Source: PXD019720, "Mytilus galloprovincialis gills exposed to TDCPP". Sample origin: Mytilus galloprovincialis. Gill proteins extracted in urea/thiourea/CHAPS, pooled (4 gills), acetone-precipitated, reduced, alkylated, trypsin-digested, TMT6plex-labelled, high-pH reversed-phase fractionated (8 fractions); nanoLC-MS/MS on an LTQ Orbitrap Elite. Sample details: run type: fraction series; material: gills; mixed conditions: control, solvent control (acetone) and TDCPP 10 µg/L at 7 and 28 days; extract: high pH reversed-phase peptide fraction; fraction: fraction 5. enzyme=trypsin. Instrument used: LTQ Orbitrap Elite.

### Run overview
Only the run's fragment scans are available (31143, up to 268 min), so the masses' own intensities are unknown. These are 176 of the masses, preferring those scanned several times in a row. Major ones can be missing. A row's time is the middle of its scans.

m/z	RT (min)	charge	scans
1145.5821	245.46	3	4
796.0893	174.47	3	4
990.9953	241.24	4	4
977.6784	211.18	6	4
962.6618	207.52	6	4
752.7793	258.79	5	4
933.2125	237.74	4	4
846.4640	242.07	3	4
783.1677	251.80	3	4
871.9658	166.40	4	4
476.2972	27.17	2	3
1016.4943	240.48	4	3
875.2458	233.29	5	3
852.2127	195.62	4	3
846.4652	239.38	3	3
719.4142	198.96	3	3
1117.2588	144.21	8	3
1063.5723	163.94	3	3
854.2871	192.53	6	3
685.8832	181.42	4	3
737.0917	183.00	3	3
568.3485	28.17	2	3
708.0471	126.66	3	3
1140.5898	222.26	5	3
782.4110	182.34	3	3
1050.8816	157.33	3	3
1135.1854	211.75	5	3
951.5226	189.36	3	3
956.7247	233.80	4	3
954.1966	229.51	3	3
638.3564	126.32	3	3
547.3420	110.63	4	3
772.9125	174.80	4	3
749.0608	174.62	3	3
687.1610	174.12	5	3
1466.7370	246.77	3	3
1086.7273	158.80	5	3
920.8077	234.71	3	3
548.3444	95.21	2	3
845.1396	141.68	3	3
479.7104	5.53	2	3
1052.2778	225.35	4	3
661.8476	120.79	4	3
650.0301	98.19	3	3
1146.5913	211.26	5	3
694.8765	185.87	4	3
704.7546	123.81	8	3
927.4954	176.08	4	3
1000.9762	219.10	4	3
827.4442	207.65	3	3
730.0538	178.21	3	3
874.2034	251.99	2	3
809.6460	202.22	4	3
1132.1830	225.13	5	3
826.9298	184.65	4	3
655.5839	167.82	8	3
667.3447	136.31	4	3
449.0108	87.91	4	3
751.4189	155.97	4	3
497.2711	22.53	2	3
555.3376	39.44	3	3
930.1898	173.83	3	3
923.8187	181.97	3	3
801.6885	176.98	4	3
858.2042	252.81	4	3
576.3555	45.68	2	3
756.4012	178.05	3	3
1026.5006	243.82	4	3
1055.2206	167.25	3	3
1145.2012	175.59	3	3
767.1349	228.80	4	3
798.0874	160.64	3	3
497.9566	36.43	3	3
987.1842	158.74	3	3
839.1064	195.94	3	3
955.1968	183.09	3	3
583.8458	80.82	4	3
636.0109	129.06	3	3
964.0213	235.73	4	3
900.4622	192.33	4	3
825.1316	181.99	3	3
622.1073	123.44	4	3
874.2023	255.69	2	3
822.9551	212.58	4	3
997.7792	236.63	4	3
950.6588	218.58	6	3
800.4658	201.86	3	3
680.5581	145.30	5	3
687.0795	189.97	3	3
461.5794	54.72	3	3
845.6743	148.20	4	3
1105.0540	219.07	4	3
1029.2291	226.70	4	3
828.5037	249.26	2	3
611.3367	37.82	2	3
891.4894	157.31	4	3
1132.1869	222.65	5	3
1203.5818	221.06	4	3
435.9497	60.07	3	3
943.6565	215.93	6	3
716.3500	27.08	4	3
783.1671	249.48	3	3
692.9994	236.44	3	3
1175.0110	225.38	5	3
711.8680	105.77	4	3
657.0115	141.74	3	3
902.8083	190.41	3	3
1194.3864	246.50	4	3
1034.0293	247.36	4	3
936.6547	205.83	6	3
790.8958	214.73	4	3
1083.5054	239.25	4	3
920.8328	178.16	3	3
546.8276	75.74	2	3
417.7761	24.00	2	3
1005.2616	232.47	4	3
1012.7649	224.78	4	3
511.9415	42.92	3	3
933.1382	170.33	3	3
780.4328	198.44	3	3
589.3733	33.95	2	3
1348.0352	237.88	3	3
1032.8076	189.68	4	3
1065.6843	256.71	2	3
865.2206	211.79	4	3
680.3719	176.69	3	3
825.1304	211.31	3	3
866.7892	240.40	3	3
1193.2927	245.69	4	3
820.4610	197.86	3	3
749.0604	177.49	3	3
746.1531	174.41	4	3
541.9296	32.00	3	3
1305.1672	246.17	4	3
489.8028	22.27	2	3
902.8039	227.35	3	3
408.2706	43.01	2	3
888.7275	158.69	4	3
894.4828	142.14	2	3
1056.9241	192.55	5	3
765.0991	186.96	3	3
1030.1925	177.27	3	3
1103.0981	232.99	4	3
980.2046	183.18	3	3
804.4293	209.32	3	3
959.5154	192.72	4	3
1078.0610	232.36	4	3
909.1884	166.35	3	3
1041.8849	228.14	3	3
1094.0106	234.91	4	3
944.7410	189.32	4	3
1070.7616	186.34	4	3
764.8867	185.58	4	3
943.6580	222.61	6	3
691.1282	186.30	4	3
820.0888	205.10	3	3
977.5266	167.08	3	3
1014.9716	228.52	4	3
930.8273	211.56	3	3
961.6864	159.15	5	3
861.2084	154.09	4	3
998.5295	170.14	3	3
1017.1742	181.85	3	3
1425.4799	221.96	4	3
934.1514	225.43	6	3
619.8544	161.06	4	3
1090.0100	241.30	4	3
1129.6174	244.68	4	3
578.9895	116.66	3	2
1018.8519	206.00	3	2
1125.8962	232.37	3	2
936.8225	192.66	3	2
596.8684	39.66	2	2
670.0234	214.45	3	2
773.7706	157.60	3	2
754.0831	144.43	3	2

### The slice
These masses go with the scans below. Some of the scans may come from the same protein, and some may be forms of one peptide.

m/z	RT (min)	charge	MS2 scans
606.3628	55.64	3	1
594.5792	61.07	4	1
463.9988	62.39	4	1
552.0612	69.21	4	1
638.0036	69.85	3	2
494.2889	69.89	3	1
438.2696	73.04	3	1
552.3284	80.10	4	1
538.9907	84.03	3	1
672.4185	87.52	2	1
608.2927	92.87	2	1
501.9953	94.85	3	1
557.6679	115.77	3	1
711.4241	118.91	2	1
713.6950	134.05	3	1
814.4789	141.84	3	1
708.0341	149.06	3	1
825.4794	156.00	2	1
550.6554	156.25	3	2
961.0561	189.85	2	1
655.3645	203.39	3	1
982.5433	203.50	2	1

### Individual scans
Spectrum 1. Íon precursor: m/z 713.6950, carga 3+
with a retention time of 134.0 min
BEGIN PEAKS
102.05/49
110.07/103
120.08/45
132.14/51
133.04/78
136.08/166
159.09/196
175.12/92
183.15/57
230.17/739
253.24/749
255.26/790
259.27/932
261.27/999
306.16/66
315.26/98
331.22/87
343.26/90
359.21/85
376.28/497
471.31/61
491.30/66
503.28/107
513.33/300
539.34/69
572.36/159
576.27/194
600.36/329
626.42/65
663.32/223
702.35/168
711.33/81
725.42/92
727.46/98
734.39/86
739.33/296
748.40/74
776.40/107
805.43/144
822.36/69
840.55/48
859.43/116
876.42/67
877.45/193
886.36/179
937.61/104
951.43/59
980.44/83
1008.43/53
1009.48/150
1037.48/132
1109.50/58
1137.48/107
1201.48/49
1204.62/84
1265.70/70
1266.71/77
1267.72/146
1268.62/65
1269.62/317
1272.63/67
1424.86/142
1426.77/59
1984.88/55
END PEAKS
Best match: (+229.16)-EGC(+57.02)YM(+15.99)WEPLTLHK(+229.16) as its M+1 isotope, probability 90%
Fragment matches:
ion	m/z
whole tag	230.17
y1	376.28
y2	513.33
b4	739.33
imm(W)	159.09
b3	576.27
b5	886.36
imm(Y)	136.08
b7-64	1137.48
y6	937.61
imm(H)	110.07
y4	727.46
a1	331.22
b1	359.21
a4	711.33
imm(C(cam))	133.04
b5-64	822.36
y3	626.42
imm(E)	102.05
b7	1201.48
y5	840.55

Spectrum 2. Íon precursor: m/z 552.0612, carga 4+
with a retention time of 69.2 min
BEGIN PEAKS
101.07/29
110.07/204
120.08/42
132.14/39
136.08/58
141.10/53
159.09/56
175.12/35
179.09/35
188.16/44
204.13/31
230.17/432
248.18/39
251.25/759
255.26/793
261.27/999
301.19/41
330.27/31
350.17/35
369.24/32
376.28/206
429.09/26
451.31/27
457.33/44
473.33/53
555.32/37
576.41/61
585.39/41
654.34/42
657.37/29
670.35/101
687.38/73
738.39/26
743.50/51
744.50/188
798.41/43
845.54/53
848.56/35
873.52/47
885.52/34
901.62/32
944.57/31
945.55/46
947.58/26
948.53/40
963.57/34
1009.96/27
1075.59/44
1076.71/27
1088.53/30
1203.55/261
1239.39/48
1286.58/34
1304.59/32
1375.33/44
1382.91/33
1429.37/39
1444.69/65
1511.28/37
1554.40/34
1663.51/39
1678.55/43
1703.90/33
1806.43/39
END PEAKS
Best match: (+229.16)-RWDQSADDTPAK(+229.16)K(+229.16), probability 90%
Fragment matches:
ion	m/z
whole tag	230.17
b8	1203.55
y1	376.28
b3-17	670.35
b3	687.38
imm(W)	159.09
b4-17	798.41
b2-17	555.32
b9-18	1286.58
y4	901.62
b9	1304.59
b7	1088.53
imm(Q)	101.07
y4^2	451.31

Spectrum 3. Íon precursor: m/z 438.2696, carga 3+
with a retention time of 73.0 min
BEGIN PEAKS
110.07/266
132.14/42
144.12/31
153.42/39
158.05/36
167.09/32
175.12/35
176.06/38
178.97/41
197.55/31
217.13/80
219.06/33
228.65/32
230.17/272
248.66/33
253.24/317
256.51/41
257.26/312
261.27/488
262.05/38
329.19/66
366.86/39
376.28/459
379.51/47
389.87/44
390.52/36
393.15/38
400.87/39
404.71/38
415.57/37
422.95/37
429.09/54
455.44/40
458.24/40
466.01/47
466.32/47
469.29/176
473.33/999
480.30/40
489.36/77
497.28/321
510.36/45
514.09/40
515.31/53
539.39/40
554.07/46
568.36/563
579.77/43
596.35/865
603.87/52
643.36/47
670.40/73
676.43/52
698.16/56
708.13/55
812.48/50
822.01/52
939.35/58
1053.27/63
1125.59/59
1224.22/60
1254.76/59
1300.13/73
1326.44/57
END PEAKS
Best match: ATRPAVPFPK(+229.16), probability 99%
Fragment matches:
ion	m/z
y2	473.33
b6	596.35
a6	568.36
y1	376.28
b5	497.28
whole tag	230.17
a5	469.29
b3	329.19
y2-17^2	228.65

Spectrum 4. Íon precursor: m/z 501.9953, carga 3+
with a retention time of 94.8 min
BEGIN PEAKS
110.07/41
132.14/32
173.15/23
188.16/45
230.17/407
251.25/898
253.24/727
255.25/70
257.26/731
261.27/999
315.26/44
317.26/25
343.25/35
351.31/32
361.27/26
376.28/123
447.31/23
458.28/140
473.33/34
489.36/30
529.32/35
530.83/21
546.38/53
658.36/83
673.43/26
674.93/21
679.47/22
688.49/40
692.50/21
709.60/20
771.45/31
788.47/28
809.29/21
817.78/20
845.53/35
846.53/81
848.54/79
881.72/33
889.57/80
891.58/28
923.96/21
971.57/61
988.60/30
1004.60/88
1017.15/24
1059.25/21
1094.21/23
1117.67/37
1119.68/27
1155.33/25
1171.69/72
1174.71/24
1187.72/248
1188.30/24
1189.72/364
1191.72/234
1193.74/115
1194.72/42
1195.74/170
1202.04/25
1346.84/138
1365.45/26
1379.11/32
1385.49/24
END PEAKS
Best match: (+229.16)-LDAELK(+229.16)K(+229.16), probability 85%
Fragment matches:
ion	m/z
whole tag	230.17
b2	458.28
y1	376.28
b4	658.36
a1	315.26
b3	529.32
b1	343.25
b5	771.45

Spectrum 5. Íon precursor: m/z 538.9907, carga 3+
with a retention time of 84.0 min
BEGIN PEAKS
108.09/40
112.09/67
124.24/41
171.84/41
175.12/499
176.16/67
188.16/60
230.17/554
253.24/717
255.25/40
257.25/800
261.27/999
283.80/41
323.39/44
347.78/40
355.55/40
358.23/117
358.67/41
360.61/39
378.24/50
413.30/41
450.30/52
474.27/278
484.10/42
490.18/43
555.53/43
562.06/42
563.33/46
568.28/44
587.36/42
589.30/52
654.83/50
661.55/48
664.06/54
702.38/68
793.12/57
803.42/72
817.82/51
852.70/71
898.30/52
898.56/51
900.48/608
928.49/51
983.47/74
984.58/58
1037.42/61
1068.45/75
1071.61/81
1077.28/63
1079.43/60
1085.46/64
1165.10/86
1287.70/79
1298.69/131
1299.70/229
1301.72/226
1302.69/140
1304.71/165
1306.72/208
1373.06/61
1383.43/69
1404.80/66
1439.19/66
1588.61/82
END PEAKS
Best match: (+229.16)-QK(+229.16)PTLDAIDR, probability 99%
Fragment matches:
ion	m/z
y8	900.48
whole tag	230.17
y1	175.12
y4	474.27
b1	358.23
y7	803.42
y6	702.38
imm(R-17)	112.09
y5	589.30

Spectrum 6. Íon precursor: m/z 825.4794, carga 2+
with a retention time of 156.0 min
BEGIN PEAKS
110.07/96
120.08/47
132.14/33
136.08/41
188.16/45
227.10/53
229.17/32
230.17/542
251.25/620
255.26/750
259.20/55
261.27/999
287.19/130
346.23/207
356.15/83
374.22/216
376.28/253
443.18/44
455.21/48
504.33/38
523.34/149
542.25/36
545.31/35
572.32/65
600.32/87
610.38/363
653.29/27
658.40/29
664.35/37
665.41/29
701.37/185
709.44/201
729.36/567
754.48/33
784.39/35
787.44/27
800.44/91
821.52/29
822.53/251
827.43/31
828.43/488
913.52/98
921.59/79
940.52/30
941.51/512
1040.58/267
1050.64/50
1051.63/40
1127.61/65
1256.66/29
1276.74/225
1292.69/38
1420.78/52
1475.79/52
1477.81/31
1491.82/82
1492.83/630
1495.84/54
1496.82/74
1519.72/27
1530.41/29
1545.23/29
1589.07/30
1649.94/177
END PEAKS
Best match: (+229.16)-GSPEEVLVSFK(+229.16), probability 99%
Fragment matches:
ion	m/z
b5	729.36
whole tag	230.17
b7	941.51
b6	828.43
y3	610.38
b8	1040.58
y1	376.28
y5	822.53
y9	1276.74
b2	374.22
a2	346.23
y4	709.44
a5	701.37
precursor	1649.94
y2	523.34
b1	287.19
a7	913.52
a6	800.44
b4	600.32
internal PEE	356.15
y6	921.59
b9	1127.61
a4	572.32
a1	259.20
internal PE	227.10
y7	1050.64
internal PEEV	455.21
imm(F)	120.08
internal SPEE	443.18
b10-18	1256.66

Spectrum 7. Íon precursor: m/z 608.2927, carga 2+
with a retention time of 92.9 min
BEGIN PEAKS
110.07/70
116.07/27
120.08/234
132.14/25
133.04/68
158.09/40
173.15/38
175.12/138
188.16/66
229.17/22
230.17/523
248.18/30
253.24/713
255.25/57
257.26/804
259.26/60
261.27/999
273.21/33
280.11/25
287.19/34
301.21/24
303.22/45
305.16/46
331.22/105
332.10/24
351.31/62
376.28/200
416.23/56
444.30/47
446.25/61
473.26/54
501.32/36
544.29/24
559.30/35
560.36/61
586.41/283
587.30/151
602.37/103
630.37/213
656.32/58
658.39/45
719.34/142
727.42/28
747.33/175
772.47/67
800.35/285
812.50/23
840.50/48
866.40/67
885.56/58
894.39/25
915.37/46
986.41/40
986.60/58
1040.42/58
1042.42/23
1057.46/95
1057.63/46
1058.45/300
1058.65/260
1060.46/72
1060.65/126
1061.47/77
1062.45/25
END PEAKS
Best match: (+229.16)-ADGNC(+57.02)FFR, probability 99%
Fragment matches:
ion	m/z
whole tag	230.17
y6	800.35
imm(F)	120.08
b5	747.33
b4	587.30
a5	719.34
y1	175.12
imm(C(cam))	133.04
a6	866.40
b2	416.23
b3	473.26
y7	915.37
y2-17	305.16
y1-17	158.09
a4	559.30
a1	273.21
b6	894.39
b1	301.21

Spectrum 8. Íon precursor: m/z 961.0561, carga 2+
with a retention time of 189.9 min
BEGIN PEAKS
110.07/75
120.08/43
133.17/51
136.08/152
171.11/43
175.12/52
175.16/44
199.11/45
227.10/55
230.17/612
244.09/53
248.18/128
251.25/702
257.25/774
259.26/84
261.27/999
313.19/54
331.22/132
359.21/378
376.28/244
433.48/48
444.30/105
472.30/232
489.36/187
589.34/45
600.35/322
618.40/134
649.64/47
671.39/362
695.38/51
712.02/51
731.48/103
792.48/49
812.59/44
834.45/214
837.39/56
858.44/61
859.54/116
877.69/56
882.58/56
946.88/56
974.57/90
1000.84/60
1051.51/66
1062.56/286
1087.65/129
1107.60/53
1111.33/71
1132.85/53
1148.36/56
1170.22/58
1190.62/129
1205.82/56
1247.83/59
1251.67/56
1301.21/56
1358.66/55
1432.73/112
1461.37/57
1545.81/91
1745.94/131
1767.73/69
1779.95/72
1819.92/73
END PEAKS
Best match: (+229.16)-EIQAYLDQLELK(+229.16), probability 99%
Fragment matches:
ion	m/z
whole tag	230.17
b1	359.21
b4	671.39
b3	600.35
b7	1062.56
y1	376.28
b2	472.30
b5	834.45
y2	489.36
imm(Y)	136.08
y3	618.40
a1	331.22
b8	1190.62
y7	1087.65
y5	859.54
b10	1432.73
a2	444.30
y4	731.48
b11	1545.81
y6	974.57
internal IQA	313.19

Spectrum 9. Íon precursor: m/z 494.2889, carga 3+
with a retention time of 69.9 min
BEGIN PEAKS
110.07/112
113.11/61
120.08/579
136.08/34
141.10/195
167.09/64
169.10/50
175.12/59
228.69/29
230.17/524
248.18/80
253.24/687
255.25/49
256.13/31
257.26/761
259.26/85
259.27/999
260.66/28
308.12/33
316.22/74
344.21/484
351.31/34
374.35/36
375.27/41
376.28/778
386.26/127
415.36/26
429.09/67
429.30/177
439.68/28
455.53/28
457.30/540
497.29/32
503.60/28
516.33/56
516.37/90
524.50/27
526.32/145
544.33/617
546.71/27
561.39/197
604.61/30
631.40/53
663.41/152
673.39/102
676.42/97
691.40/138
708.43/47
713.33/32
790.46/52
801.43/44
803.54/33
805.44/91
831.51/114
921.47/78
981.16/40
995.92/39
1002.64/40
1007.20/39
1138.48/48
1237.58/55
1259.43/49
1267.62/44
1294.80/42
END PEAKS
Best match: (+229.16)-NSLFNSNVK(+229.16), probability 50% or (+229.16)-NLSFNSNVK(+229.16), probability 25%
Fragment matches under the best match:
ion	m/z
y1	376.28
b3	544.33
imm(F)	120.08
whole tag	230.17
b1	344.21
a4	663.41
b3-18	526.32
b4	691.40
b4-18	673.39
y4	676.42
b5	805.44
a1	316.22
a3	516.33
y5	790.46

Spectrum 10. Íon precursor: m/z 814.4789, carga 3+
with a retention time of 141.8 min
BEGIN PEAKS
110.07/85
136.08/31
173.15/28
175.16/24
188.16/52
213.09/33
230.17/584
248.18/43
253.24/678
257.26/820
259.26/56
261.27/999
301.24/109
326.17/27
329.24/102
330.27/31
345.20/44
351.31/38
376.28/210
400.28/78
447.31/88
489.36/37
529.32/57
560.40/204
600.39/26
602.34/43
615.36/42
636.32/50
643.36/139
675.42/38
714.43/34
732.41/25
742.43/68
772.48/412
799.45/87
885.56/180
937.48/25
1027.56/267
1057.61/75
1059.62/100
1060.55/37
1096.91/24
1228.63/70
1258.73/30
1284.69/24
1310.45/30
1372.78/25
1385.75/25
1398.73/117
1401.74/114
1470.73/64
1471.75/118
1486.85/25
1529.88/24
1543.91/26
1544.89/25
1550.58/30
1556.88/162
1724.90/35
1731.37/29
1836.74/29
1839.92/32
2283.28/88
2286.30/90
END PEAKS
Best match: (+229.16)-VAENVGIDK(+229.16)GDIPDLAK(+229.16), probability 99%
Fragment matches:
ion	m/z
whole tag	230.17
y5	772.48
b8	1027.56
y1	376.28
y3	560.40
y6	885.56
b11	1556.88
b4	643.36
a1	301.24
b1	329.24
y2	447.31
b6	799.45
b2	400.28
y8	1057.61
b5	742.43
b3	529.32
y4	675.42
a5	714.43
internal DIP	326.17

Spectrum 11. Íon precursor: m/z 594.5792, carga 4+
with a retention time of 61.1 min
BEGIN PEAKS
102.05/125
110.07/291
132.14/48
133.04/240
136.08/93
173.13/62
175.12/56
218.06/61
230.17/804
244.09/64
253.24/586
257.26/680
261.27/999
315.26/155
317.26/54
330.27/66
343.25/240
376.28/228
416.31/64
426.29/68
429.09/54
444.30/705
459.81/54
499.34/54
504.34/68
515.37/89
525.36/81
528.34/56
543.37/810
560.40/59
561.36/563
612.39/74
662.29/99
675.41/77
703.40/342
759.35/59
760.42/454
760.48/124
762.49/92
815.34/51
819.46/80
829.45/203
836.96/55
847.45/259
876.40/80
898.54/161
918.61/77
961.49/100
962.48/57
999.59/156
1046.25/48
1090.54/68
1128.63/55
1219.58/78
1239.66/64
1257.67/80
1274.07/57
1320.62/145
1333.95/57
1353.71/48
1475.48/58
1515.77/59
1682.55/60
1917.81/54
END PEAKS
Best match: (+229.16)-ITVC(+57.02)GSNEETHK(+229.16)GQK(+229.16), probability 99%
Fragment matches:
ion	m/z
b3	543.37
whole tag	230.17
b2	444.30
y3	561.36
b5	760.42
b4	703.40
imm(H)	110.07
b6	847.45
imm(C(cam))	133.04
b1	343.25
y1	376.28
b6-18	829.45
a1	315.26
b10	1320.62
imm(E)	102.05
b7	961.49
a3	515.37
b3-18	525.36
a6	819.46
b9	1219.58
y4	918.61
a4	675.41
b2-18	426.29
y2	504.34
b8	1090.54
internal NE	244.09
a2	416.31
internal C(+57.02)G	218.06
y5^2	528.34
y11^2	836.96
y4^2	459.81

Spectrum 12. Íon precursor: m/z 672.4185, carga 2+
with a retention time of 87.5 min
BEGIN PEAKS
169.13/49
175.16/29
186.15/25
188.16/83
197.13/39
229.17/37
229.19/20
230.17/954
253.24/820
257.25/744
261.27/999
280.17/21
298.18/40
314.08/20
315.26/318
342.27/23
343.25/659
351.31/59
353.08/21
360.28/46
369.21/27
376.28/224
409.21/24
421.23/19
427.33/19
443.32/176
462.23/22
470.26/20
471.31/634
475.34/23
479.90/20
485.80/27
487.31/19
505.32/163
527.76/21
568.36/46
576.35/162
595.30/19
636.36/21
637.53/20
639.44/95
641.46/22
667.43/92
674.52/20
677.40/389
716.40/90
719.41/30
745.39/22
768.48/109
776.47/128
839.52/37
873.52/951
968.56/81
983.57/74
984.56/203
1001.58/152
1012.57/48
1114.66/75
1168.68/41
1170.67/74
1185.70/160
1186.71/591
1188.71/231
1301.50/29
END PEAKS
Best match: (+229.16)-LQPVTAEK(+229.16), probability 99%
Fragment matches:
ion	m/z
whole tag	230.17
y6	873.52
b1	343.25
b2	471.31
y4	677.40
a1	315.26
y1	376.28
y7-17	984.56
a2	443.32
y2	505.32
y3	576.35
y7	1001.58
y5	776.47
b5	768.48
a4	639.44
b4	667.43
b7	968.56
y7-18	983.57
internal PV-28	169.13
b3	568.36
internal PVT	298.18
internal PV	197.13
b6	839.52
internal PVTA	369.21
internal PVT-18	280.17
y2-18	487.31

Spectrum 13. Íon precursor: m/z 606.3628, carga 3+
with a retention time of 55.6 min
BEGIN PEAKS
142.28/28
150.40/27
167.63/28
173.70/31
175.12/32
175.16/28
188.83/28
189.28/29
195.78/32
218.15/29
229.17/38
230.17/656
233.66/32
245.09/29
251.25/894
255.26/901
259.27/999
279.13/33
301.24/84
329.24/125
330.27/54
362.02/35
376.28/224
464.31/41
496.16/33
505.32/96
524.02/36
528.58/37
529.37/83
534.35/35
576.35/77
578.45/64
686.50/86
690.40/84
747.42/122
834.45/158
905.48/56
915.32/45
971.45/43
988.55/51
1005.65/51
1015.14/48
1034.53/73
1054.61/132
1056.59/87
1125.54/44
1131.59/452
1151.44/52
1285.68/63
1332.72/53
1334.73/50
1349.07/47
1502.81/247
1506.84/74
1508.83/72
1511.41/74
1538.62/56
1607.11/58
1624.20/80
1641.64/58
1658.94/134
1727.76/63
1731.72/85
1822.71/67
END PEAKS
Best match: (+229.16)-VK(+229.16)PEASGNAEK(+229.16), probability 99%
Fragment matches:
ion	m/z
whole tag	230.17
y9	1131.59
y1	376.28
y6	834.45
b1	329.24
y5	747.42
y2	505.32
b2	686.50
y4	690.40
a1	301.24
y3	576.35
y8	1034.53
y7	905.48

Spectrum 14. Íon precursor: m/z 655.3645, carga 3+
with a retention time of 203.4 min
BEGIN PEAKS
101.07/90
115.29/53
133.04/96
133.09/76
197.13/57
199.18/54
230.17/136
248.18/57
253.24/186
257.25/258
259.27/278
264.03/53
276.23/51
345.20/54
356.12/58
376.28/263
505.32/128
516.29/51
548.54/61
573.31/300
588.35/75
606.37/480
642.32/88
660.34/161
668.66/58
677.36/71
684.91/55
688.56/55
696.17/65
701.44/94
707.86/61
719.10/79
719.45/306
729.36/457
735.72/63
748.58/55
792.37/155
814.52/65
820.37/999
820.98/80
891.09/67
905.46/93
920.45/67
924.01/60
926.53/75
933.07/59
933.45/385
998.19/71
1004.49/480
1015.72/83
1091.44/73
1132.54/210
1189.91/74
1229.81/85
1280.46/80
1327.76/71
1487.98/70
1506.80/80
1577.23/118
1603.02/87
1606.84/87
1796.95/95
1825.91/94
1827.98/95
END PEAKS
Best match: (+229.16)-DLDSC(+57.02)LAQLLTEK(+229.16), probability 99%
Fragment matches:
ion	m/z
b5	820.37
y3	606.37
b7	1004.49
b6	933.45
y4	719.45
b3	573.31
y1	376.28
b8	1132.54
b4	660.34
a5	792.37
whole tag	230.17
y2	505.32
imm(C(cam))	133.04
y4-18	701.44
a6	905.46
imm(Q)	101.07
b4-18	642.32
y11	1506.80
y3-18	588.35
y5-18	814.52
b1	345.20

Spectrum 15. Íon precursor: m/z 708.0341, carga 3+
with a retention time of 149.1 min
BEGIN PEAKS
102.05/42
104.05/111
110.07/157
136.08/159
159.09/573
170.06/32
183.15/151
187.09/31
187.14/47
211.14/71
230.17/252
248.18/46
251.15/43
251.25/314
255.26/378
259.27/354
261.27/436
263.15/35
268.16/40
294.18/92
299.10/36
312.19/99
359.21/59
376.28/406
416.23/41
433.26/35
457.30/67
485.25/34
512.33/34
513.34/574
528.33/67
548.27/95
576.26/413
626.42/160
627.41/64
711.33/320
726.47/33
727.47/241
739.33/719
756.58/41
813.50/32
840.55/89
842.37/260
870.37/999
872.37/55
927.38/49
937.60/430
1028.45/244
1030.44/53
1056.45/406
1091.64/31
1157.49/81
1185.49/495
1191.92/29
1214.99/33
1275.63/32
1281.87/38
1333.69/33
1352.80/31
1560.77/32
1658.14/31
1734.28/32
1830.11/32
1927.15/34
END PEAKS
Best match: (+229.16)-EGC(+57.02)YMWEPLTLHK(+229.16), probability 99%
Fragment matches:
ion	m/z
b5	870.37
b4	739.33
y2	513.34
imm(W)	159.09
b7	1185.49
y6	937.60
b3	576.26
b6	1056.45
y1	376.28
a4	711.33
a5	842.37
whole tag	230.17
a6	1028.45
y4	727.47
y3	626.42
imm(Y)	136.08
imm(H)	110.07
internal PL-28	183.15
imm(M)	104.05
internal PLT	312.19
a3	548.27
internal PLT-18	294.18
y5	840.55
internal PL	211.14
b1	359.21
internal LH	251.15
imm(E)	102.05
b2	416.23

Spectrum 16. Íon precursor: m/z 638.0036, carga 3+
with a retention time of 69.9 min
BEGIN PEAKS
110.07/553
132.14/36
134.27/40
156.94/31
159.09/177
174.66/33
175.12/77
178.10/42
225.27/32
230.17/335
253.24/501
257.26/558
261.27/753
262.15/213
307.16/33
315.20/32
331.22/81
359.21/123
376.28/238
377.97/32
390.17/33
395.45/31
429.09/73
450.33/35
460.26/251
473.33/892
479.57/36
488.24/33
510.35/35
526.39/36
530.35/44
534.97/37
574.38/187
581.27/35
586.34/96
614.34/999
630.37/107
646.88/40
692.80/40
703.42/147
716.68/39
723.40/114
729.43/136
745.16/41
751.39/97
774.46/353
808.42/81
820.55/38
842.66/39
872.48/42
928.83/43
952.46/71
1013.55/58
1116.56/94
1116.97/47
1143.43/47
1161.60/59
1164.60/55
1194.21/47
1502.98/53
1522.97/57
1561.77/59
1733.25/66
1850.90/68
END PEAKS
Best match: (+229.16)-ETPGHGSGWAETPK(+229.16), probability 99%
Fragment matches:
ion	m/z
b4	614.34
y2	473.33
imm(H)	110.07
y5	774.46
whole tag	230.17
b2	460.26
y1	376.28
y3	574.38
imm(W)	159.09
y4	703.42
b1	359.21
a5	723.40
b5	751.39
a4	586.34
a1	331.22
b6	808.42
b8	952.46
y9	1161.60

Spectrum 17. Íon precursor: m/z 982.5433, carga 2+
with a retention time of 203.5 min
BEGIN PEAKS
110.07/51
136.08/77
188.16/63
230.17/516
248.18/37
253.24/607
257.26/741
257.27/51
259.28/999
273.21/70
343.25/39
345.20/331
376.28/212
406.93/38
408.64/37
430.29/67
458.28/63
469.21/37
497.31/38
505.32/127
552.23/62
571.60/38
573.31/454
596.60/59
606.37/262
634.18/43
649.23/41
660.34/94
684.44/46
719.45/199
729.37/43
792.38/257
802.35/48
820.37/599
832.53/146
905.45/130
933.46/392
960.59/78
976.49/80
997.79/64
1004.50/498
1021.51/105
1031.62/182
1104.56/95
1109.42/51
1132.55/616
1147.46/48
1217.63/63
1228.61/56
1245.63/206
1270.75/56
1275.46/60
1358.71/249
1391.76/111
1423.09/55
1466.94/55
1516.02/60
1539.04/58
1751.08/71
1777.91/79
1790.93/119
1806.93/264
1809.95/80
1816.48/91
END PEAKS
Same neutral mass as scan 14, at another charge and at about the same time. The peaks in common include scan 14's b5, b6, b7, b8, y1, y2, y3 and y4.
Best match: (+229.16)-DLDSC(+57.02)LAQLLTEK(+229.16), probability 99%
Fragment matches:
ion	m/z
b8	1132.55
b5	820.37
whole tag	230.17
b7	1004.50
b3	573.31
b6	933.46
b1	345.20
y3	606.37
a5	792.38
b10	1358.71
y1	376.28
b9	1245.63
y4	719.45
y7	1031.62
y5	832.53
a6	905.45
y2	505.32
y10	1391.76
a8	1104.56
b4	660.34
a7	976.49
y6	960.59
a2	430.29
b2	458.28
b9-17	1228.61
b5-18	802.35

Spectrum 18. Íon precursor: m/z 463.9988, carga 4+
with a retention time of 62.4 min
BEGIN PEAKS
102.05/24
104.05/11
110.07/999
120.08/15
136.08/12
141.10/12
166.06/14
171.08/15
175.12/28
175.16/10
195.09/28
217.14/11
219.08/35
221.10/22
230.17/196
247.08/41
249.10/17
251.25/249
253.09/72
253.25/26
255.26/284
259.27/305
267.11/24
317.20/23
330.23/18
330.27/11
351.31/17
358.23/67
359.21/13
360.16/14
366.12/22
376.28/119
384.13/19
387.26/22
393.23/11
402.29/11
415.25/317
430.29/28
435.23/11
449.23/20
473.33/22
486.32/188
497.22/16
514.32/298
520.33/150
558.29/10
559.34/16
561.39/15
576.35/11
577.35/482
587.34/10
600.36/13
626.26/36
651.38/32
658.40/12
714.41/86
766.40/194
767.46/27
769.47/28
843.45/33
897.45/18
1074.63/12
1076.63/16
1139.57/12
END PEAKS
Best match: (+229.16)-QGVHDMLEHGGSK(+229.16), probability 99%
Fragment matches:
ion	m/z
imm(H)	110.07
y4	577.35
b2	415.25
b3	514.32
whole tag	230.17
b5	766.40
a3	486.32
y3	520.33
y1	376.28
y5	714.41
internal HD	253.09
b1	358.23
internal DM	247.08
internal DM-28	219.08
y6	843.45
b4	651.38
internal HG	195.09
internal EH	267.11
imm(E)	102.05
a2	387.26
b6^2	449.23
internal HDM	384.13
b6	897.45
a1	330.23
internal EH-18	249.10
y4-18	559.34
internal HDML	497.22
internal DML	360.16
b8	1139.57
imm(M)	104.05

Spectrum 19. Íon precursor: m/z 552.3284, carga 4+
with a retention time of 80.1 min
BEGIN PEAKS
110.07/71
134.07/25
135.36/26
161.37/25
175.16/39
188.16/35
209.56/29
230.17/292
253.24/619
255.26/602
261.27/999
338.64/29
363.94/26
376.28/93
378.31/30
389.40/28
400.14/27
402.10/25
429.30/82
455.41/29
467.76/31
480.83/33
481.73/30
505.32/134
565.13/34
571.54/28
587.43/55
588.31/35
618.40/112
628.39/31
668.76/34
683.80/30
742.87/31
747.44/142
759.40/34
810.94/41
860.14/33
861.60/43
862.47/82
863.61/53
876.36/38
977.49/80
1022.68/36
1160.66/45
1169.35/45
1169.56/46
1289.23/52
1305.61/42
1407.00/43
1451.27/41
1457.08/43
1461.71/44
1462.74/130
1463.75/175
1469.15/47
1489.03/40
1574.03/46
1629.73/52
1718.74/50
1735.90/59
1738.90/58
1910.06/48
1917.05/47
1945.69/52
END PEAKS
Best match: (+229.16)-K(+229.16)PGMK(+229.16)DDELEK(+229.16), probability 90%
Fragment matches:
ion	m/z
whole tag	230.17
y4	747.44
y2	505.32
y3	618.40
y1	376.28
y5	862.47
y6	977.49
b1	587.43

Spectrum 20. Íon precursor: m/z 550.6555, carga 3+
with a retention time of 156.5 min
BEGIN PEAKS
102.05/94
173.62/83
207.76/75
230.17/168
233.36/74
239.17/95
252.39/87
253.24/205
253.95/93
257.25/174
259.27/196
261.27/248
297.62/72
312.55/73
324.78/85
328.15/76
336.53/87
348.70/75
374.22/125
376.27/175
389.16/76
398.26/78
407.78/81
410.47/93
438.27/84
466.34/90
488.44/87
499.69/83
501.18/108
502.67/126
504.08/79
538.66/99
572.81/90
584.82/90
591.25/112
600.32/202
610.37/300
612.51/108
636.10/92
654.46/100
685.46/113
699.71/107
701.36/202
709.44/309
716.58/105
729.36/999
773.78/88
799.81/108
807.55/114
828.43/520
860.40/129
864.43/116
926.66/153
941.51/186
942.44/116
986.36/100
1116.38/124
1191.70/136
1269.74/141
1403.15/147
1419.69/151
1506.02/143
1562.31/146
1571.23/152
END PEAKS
The same neutral mass as scan 6, in a different charge state. The peaks in common include scan 6's b2, b4, b5, b6, b7, y1, y3 and y4.
Best match: (+229.16)-GSPEEVLVSFK(+229.16), probability 99%
Fragment matches:
ion	m/z
b5	729.36
b6	828.43
y4	709.44
y3	610.37
a5	701.36
b4	600.32
b7	941.51
y1	376.27
whole tag	230.17
b2	374.22
imm(E)	102.05

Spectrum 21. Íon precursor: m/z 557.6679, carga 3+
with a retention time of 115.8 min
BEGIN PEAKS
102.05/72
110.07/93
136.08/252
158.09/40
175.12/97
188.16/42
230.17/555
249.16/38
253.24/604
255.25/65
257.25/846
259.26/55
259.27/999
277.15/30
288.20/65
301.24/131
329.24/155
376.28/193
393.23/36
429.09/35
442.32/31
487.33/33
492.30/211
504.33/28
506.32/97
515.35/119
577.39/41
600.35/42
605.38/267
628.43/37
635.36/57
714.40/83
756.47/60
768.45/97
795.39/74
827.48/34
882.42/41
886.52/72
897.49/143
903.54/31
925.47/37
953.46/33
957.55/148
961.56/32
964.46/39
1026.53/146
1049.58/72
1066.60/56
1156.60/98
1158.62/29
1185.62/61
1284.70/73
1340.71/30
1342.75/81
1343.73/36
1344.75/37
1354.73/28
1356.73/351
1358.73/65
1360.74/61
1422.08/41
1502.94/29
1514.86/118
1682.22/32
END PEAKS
Best match: (+229.16)-VYIYEEIRK(+229.16), probability 99%
Fragment matches:
ion	m/z
whole tag	230.17
b3	605.38
imm(Y)	136.08
b2	492.30
y1	376.28
b1	329.24
b6	1026.53
b5	897.49
a1	301.24
y2-17	515.35
b4	768.45
y8	1342.75
y6-17	1049.58
y5-17	886.52
imm(E)	102.05
y6	1066.60
a3	577.39
y3-17	628.43
y5	903.54

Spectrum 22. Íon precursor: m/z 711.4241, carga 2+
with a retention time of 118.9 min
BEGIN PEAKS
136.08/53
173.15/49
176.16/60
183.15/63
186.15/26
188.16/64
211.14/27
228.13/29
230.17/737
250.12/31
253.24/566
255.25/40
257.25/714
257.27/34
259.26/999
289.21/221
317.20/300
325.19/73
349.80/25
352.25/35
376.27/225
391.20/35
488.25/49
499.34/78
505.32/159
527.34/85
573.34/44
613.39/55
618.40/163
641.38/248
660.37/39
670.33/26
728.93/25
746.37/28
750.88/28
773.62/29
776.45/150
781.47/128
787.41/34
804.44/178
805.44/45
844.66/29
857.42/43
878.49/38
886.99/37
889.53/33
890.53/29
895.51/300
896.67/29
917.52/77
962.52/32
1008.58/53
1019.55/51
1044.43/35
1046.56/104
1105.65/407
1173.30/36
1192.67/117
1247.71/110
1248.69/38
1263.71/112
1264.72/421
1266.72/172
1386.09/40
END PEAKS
Best match: (+229.16)-SPINYIEK(+229.16), probability 99%
Fragment matches:
ion	m/z
whole tag	230.17
y7	1105.65
b1	317.20
y5	895.51
b4	641.38
y1	376.27
a1	289.21
b5	804.44
y3	618.40
y2	505.32
a5	776.45
y4	781.47
b7	1046.56
b3	527.34
a3	499.34
b6	917.52
internal PIN	325.19
a4	613.39
imm(Y)	136.08
y6	1008.58
internal PINY	488.25
y5-17	878.49
internal INY	391.20
a6	889.53

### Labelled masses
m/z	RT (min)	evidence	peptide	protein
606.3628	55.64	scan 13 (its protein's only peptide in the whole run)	(+229.16)-VK(+229.16)PEASGNAEK(+229.16)	Uncharacterized protein (A0A8B6BUP0) (rests on one peptide)
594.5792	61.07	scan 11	(+229.16)-ITVC(+57.02)GSNEETHK(+229.16)GQK(+229.16)	Transglutaminase-like domain-containing protein (A0A8B6H439)
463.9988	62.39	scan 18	(+229.16)-QGVHDMLEHGGSK(+229.16)	Uncharacterized protein (A0A8B6ES13)
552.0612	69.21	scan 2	(+229.16)-RWDQSADDTPAK(+229.16)K(+229.16)	Splicing factor 3B subunit 1 (A0A8B6BL43)
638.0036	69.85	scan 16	(+229.16)-ETPGHGSGWAETPK(+229.16)	Splicing factor 3B subunit 1 (A0A8B6BL43)
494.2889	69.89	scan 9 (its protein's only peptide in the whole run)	(+229.16)-NSLFNSNVK(+229.16) (only a guess)	EGF-like domain-containing protein (A0A8B6C450), if the peptide is right (rests on one peptide)
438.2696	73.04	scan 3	ATRPAVPFPK(+229.16)	Transglutaminase-like domain-containing protein (A0A8B6H439)
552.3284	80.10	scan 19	(+229.16)-K(+229.16)PGMK(+229.16)DDELEK(+229.16)	Transglutaminase-like domain-containing protein (A0A8B6H439)
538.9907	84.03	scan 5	(+229.16)-QK(+229.16)PTLDAIDR	Transglutaminase-like domain-containing protein (A0A8B6H439)
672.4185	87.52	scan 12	(+229.16)-LQPVTAEK(+229.16)	Transglutaminase-like domain-containing protein (A0A8B6H439)
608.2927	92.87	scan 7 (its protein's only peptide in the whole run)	(+229.16)-ADGNC(+57.02)FFR	ubiquitinyl hydrolase 1 (A0A8B6GNA6) (rests on one peptide)
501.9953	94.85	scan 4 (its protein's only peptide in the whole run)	(+229.16)-LDAELK(+229.16)K(+229.16)	Charged multivesicular body protein 5 (A0A8B6D9F4) (rests on one peptide)
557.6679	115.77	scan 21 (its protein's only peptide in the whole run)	(+229.16)-VYIYEEIRK(+229.16)	C1q domain-containing protein (A0A3L5TSP5) (rests on one peptide)
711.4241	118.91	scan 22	(+229.16)-SPINYIEK(+229.16)	Peptidase S9 prolyl oligopeptidase catalytic domain-containing protein (A0A8B6CZV8)
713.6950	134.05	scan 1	(+229.16)-EGC(+57.02)YM(+15.99)WEPLTLHK(+229.16) as its M+1 isotope	Transglutaminase-like domain-containing protein (A0A8B6H439)
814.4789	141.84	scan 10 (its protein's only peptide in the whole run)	(+229.16)-VAENVGIDK(+229.16)GDIPDLAK(+229.16)	Phosphatidylinositol-binding clathrin assembly protein (A0A8B6DG25) (rests on one peptide)
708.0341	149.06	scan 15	(+229.16)-EGC(+57.02)YMWEPLTLHK(+229.16)	Transglutaminase-like domain-containing protein (A0A8B6H439)
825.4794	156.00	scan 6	(+229.16)-GSPEEVLVSFK(+229.16)	Transglutaminase-like domain-containing protein (A0A8B6H439)
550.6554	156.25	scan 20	(+229.16)-GSPEEVLVSFK(+229.16)	Transglutaminase-like domain-containing protein (A0A8B6H439)
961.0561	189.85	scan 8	(+229.16)-EIQAYLDQLELK(+229.16)	Nuclear pore complex protein Nup153 (A0A8B6EHC8)
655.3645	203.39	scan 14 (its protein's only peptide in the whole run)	(+229.16)-DLDSC(+57.02)LAQLLTEK(+229.16)	Actin (A0A8B6ERQ9) (rests on one peptide)
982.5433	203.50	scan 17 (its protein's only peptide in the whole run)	(+229.16)-DLDSC(+57.02)LAQLLTEK(+229.16)	Actin (A0A8B6ERQ9) (rests on one peptide)

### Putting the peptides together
- Scans 1, 3, 5, 6, 11, 12, 15, 19 and 20: 7 peptides of Transglutaminase-like domain-containing protein (MGAL_10B086807, A0A8B6H439). These scans cover residues 100-110, 281-295, 413-423, 619-626, 638-647, 1203-1212 and 1219-1231 of its 1306 residues.
- Scans 2 and 16: 2 peptides of Splicing factor 3B subunit 1 (MGAL_10B092349B, A0A8B6BL43). These scans cover residues 200-212 and 295-308 of its 1393 residues.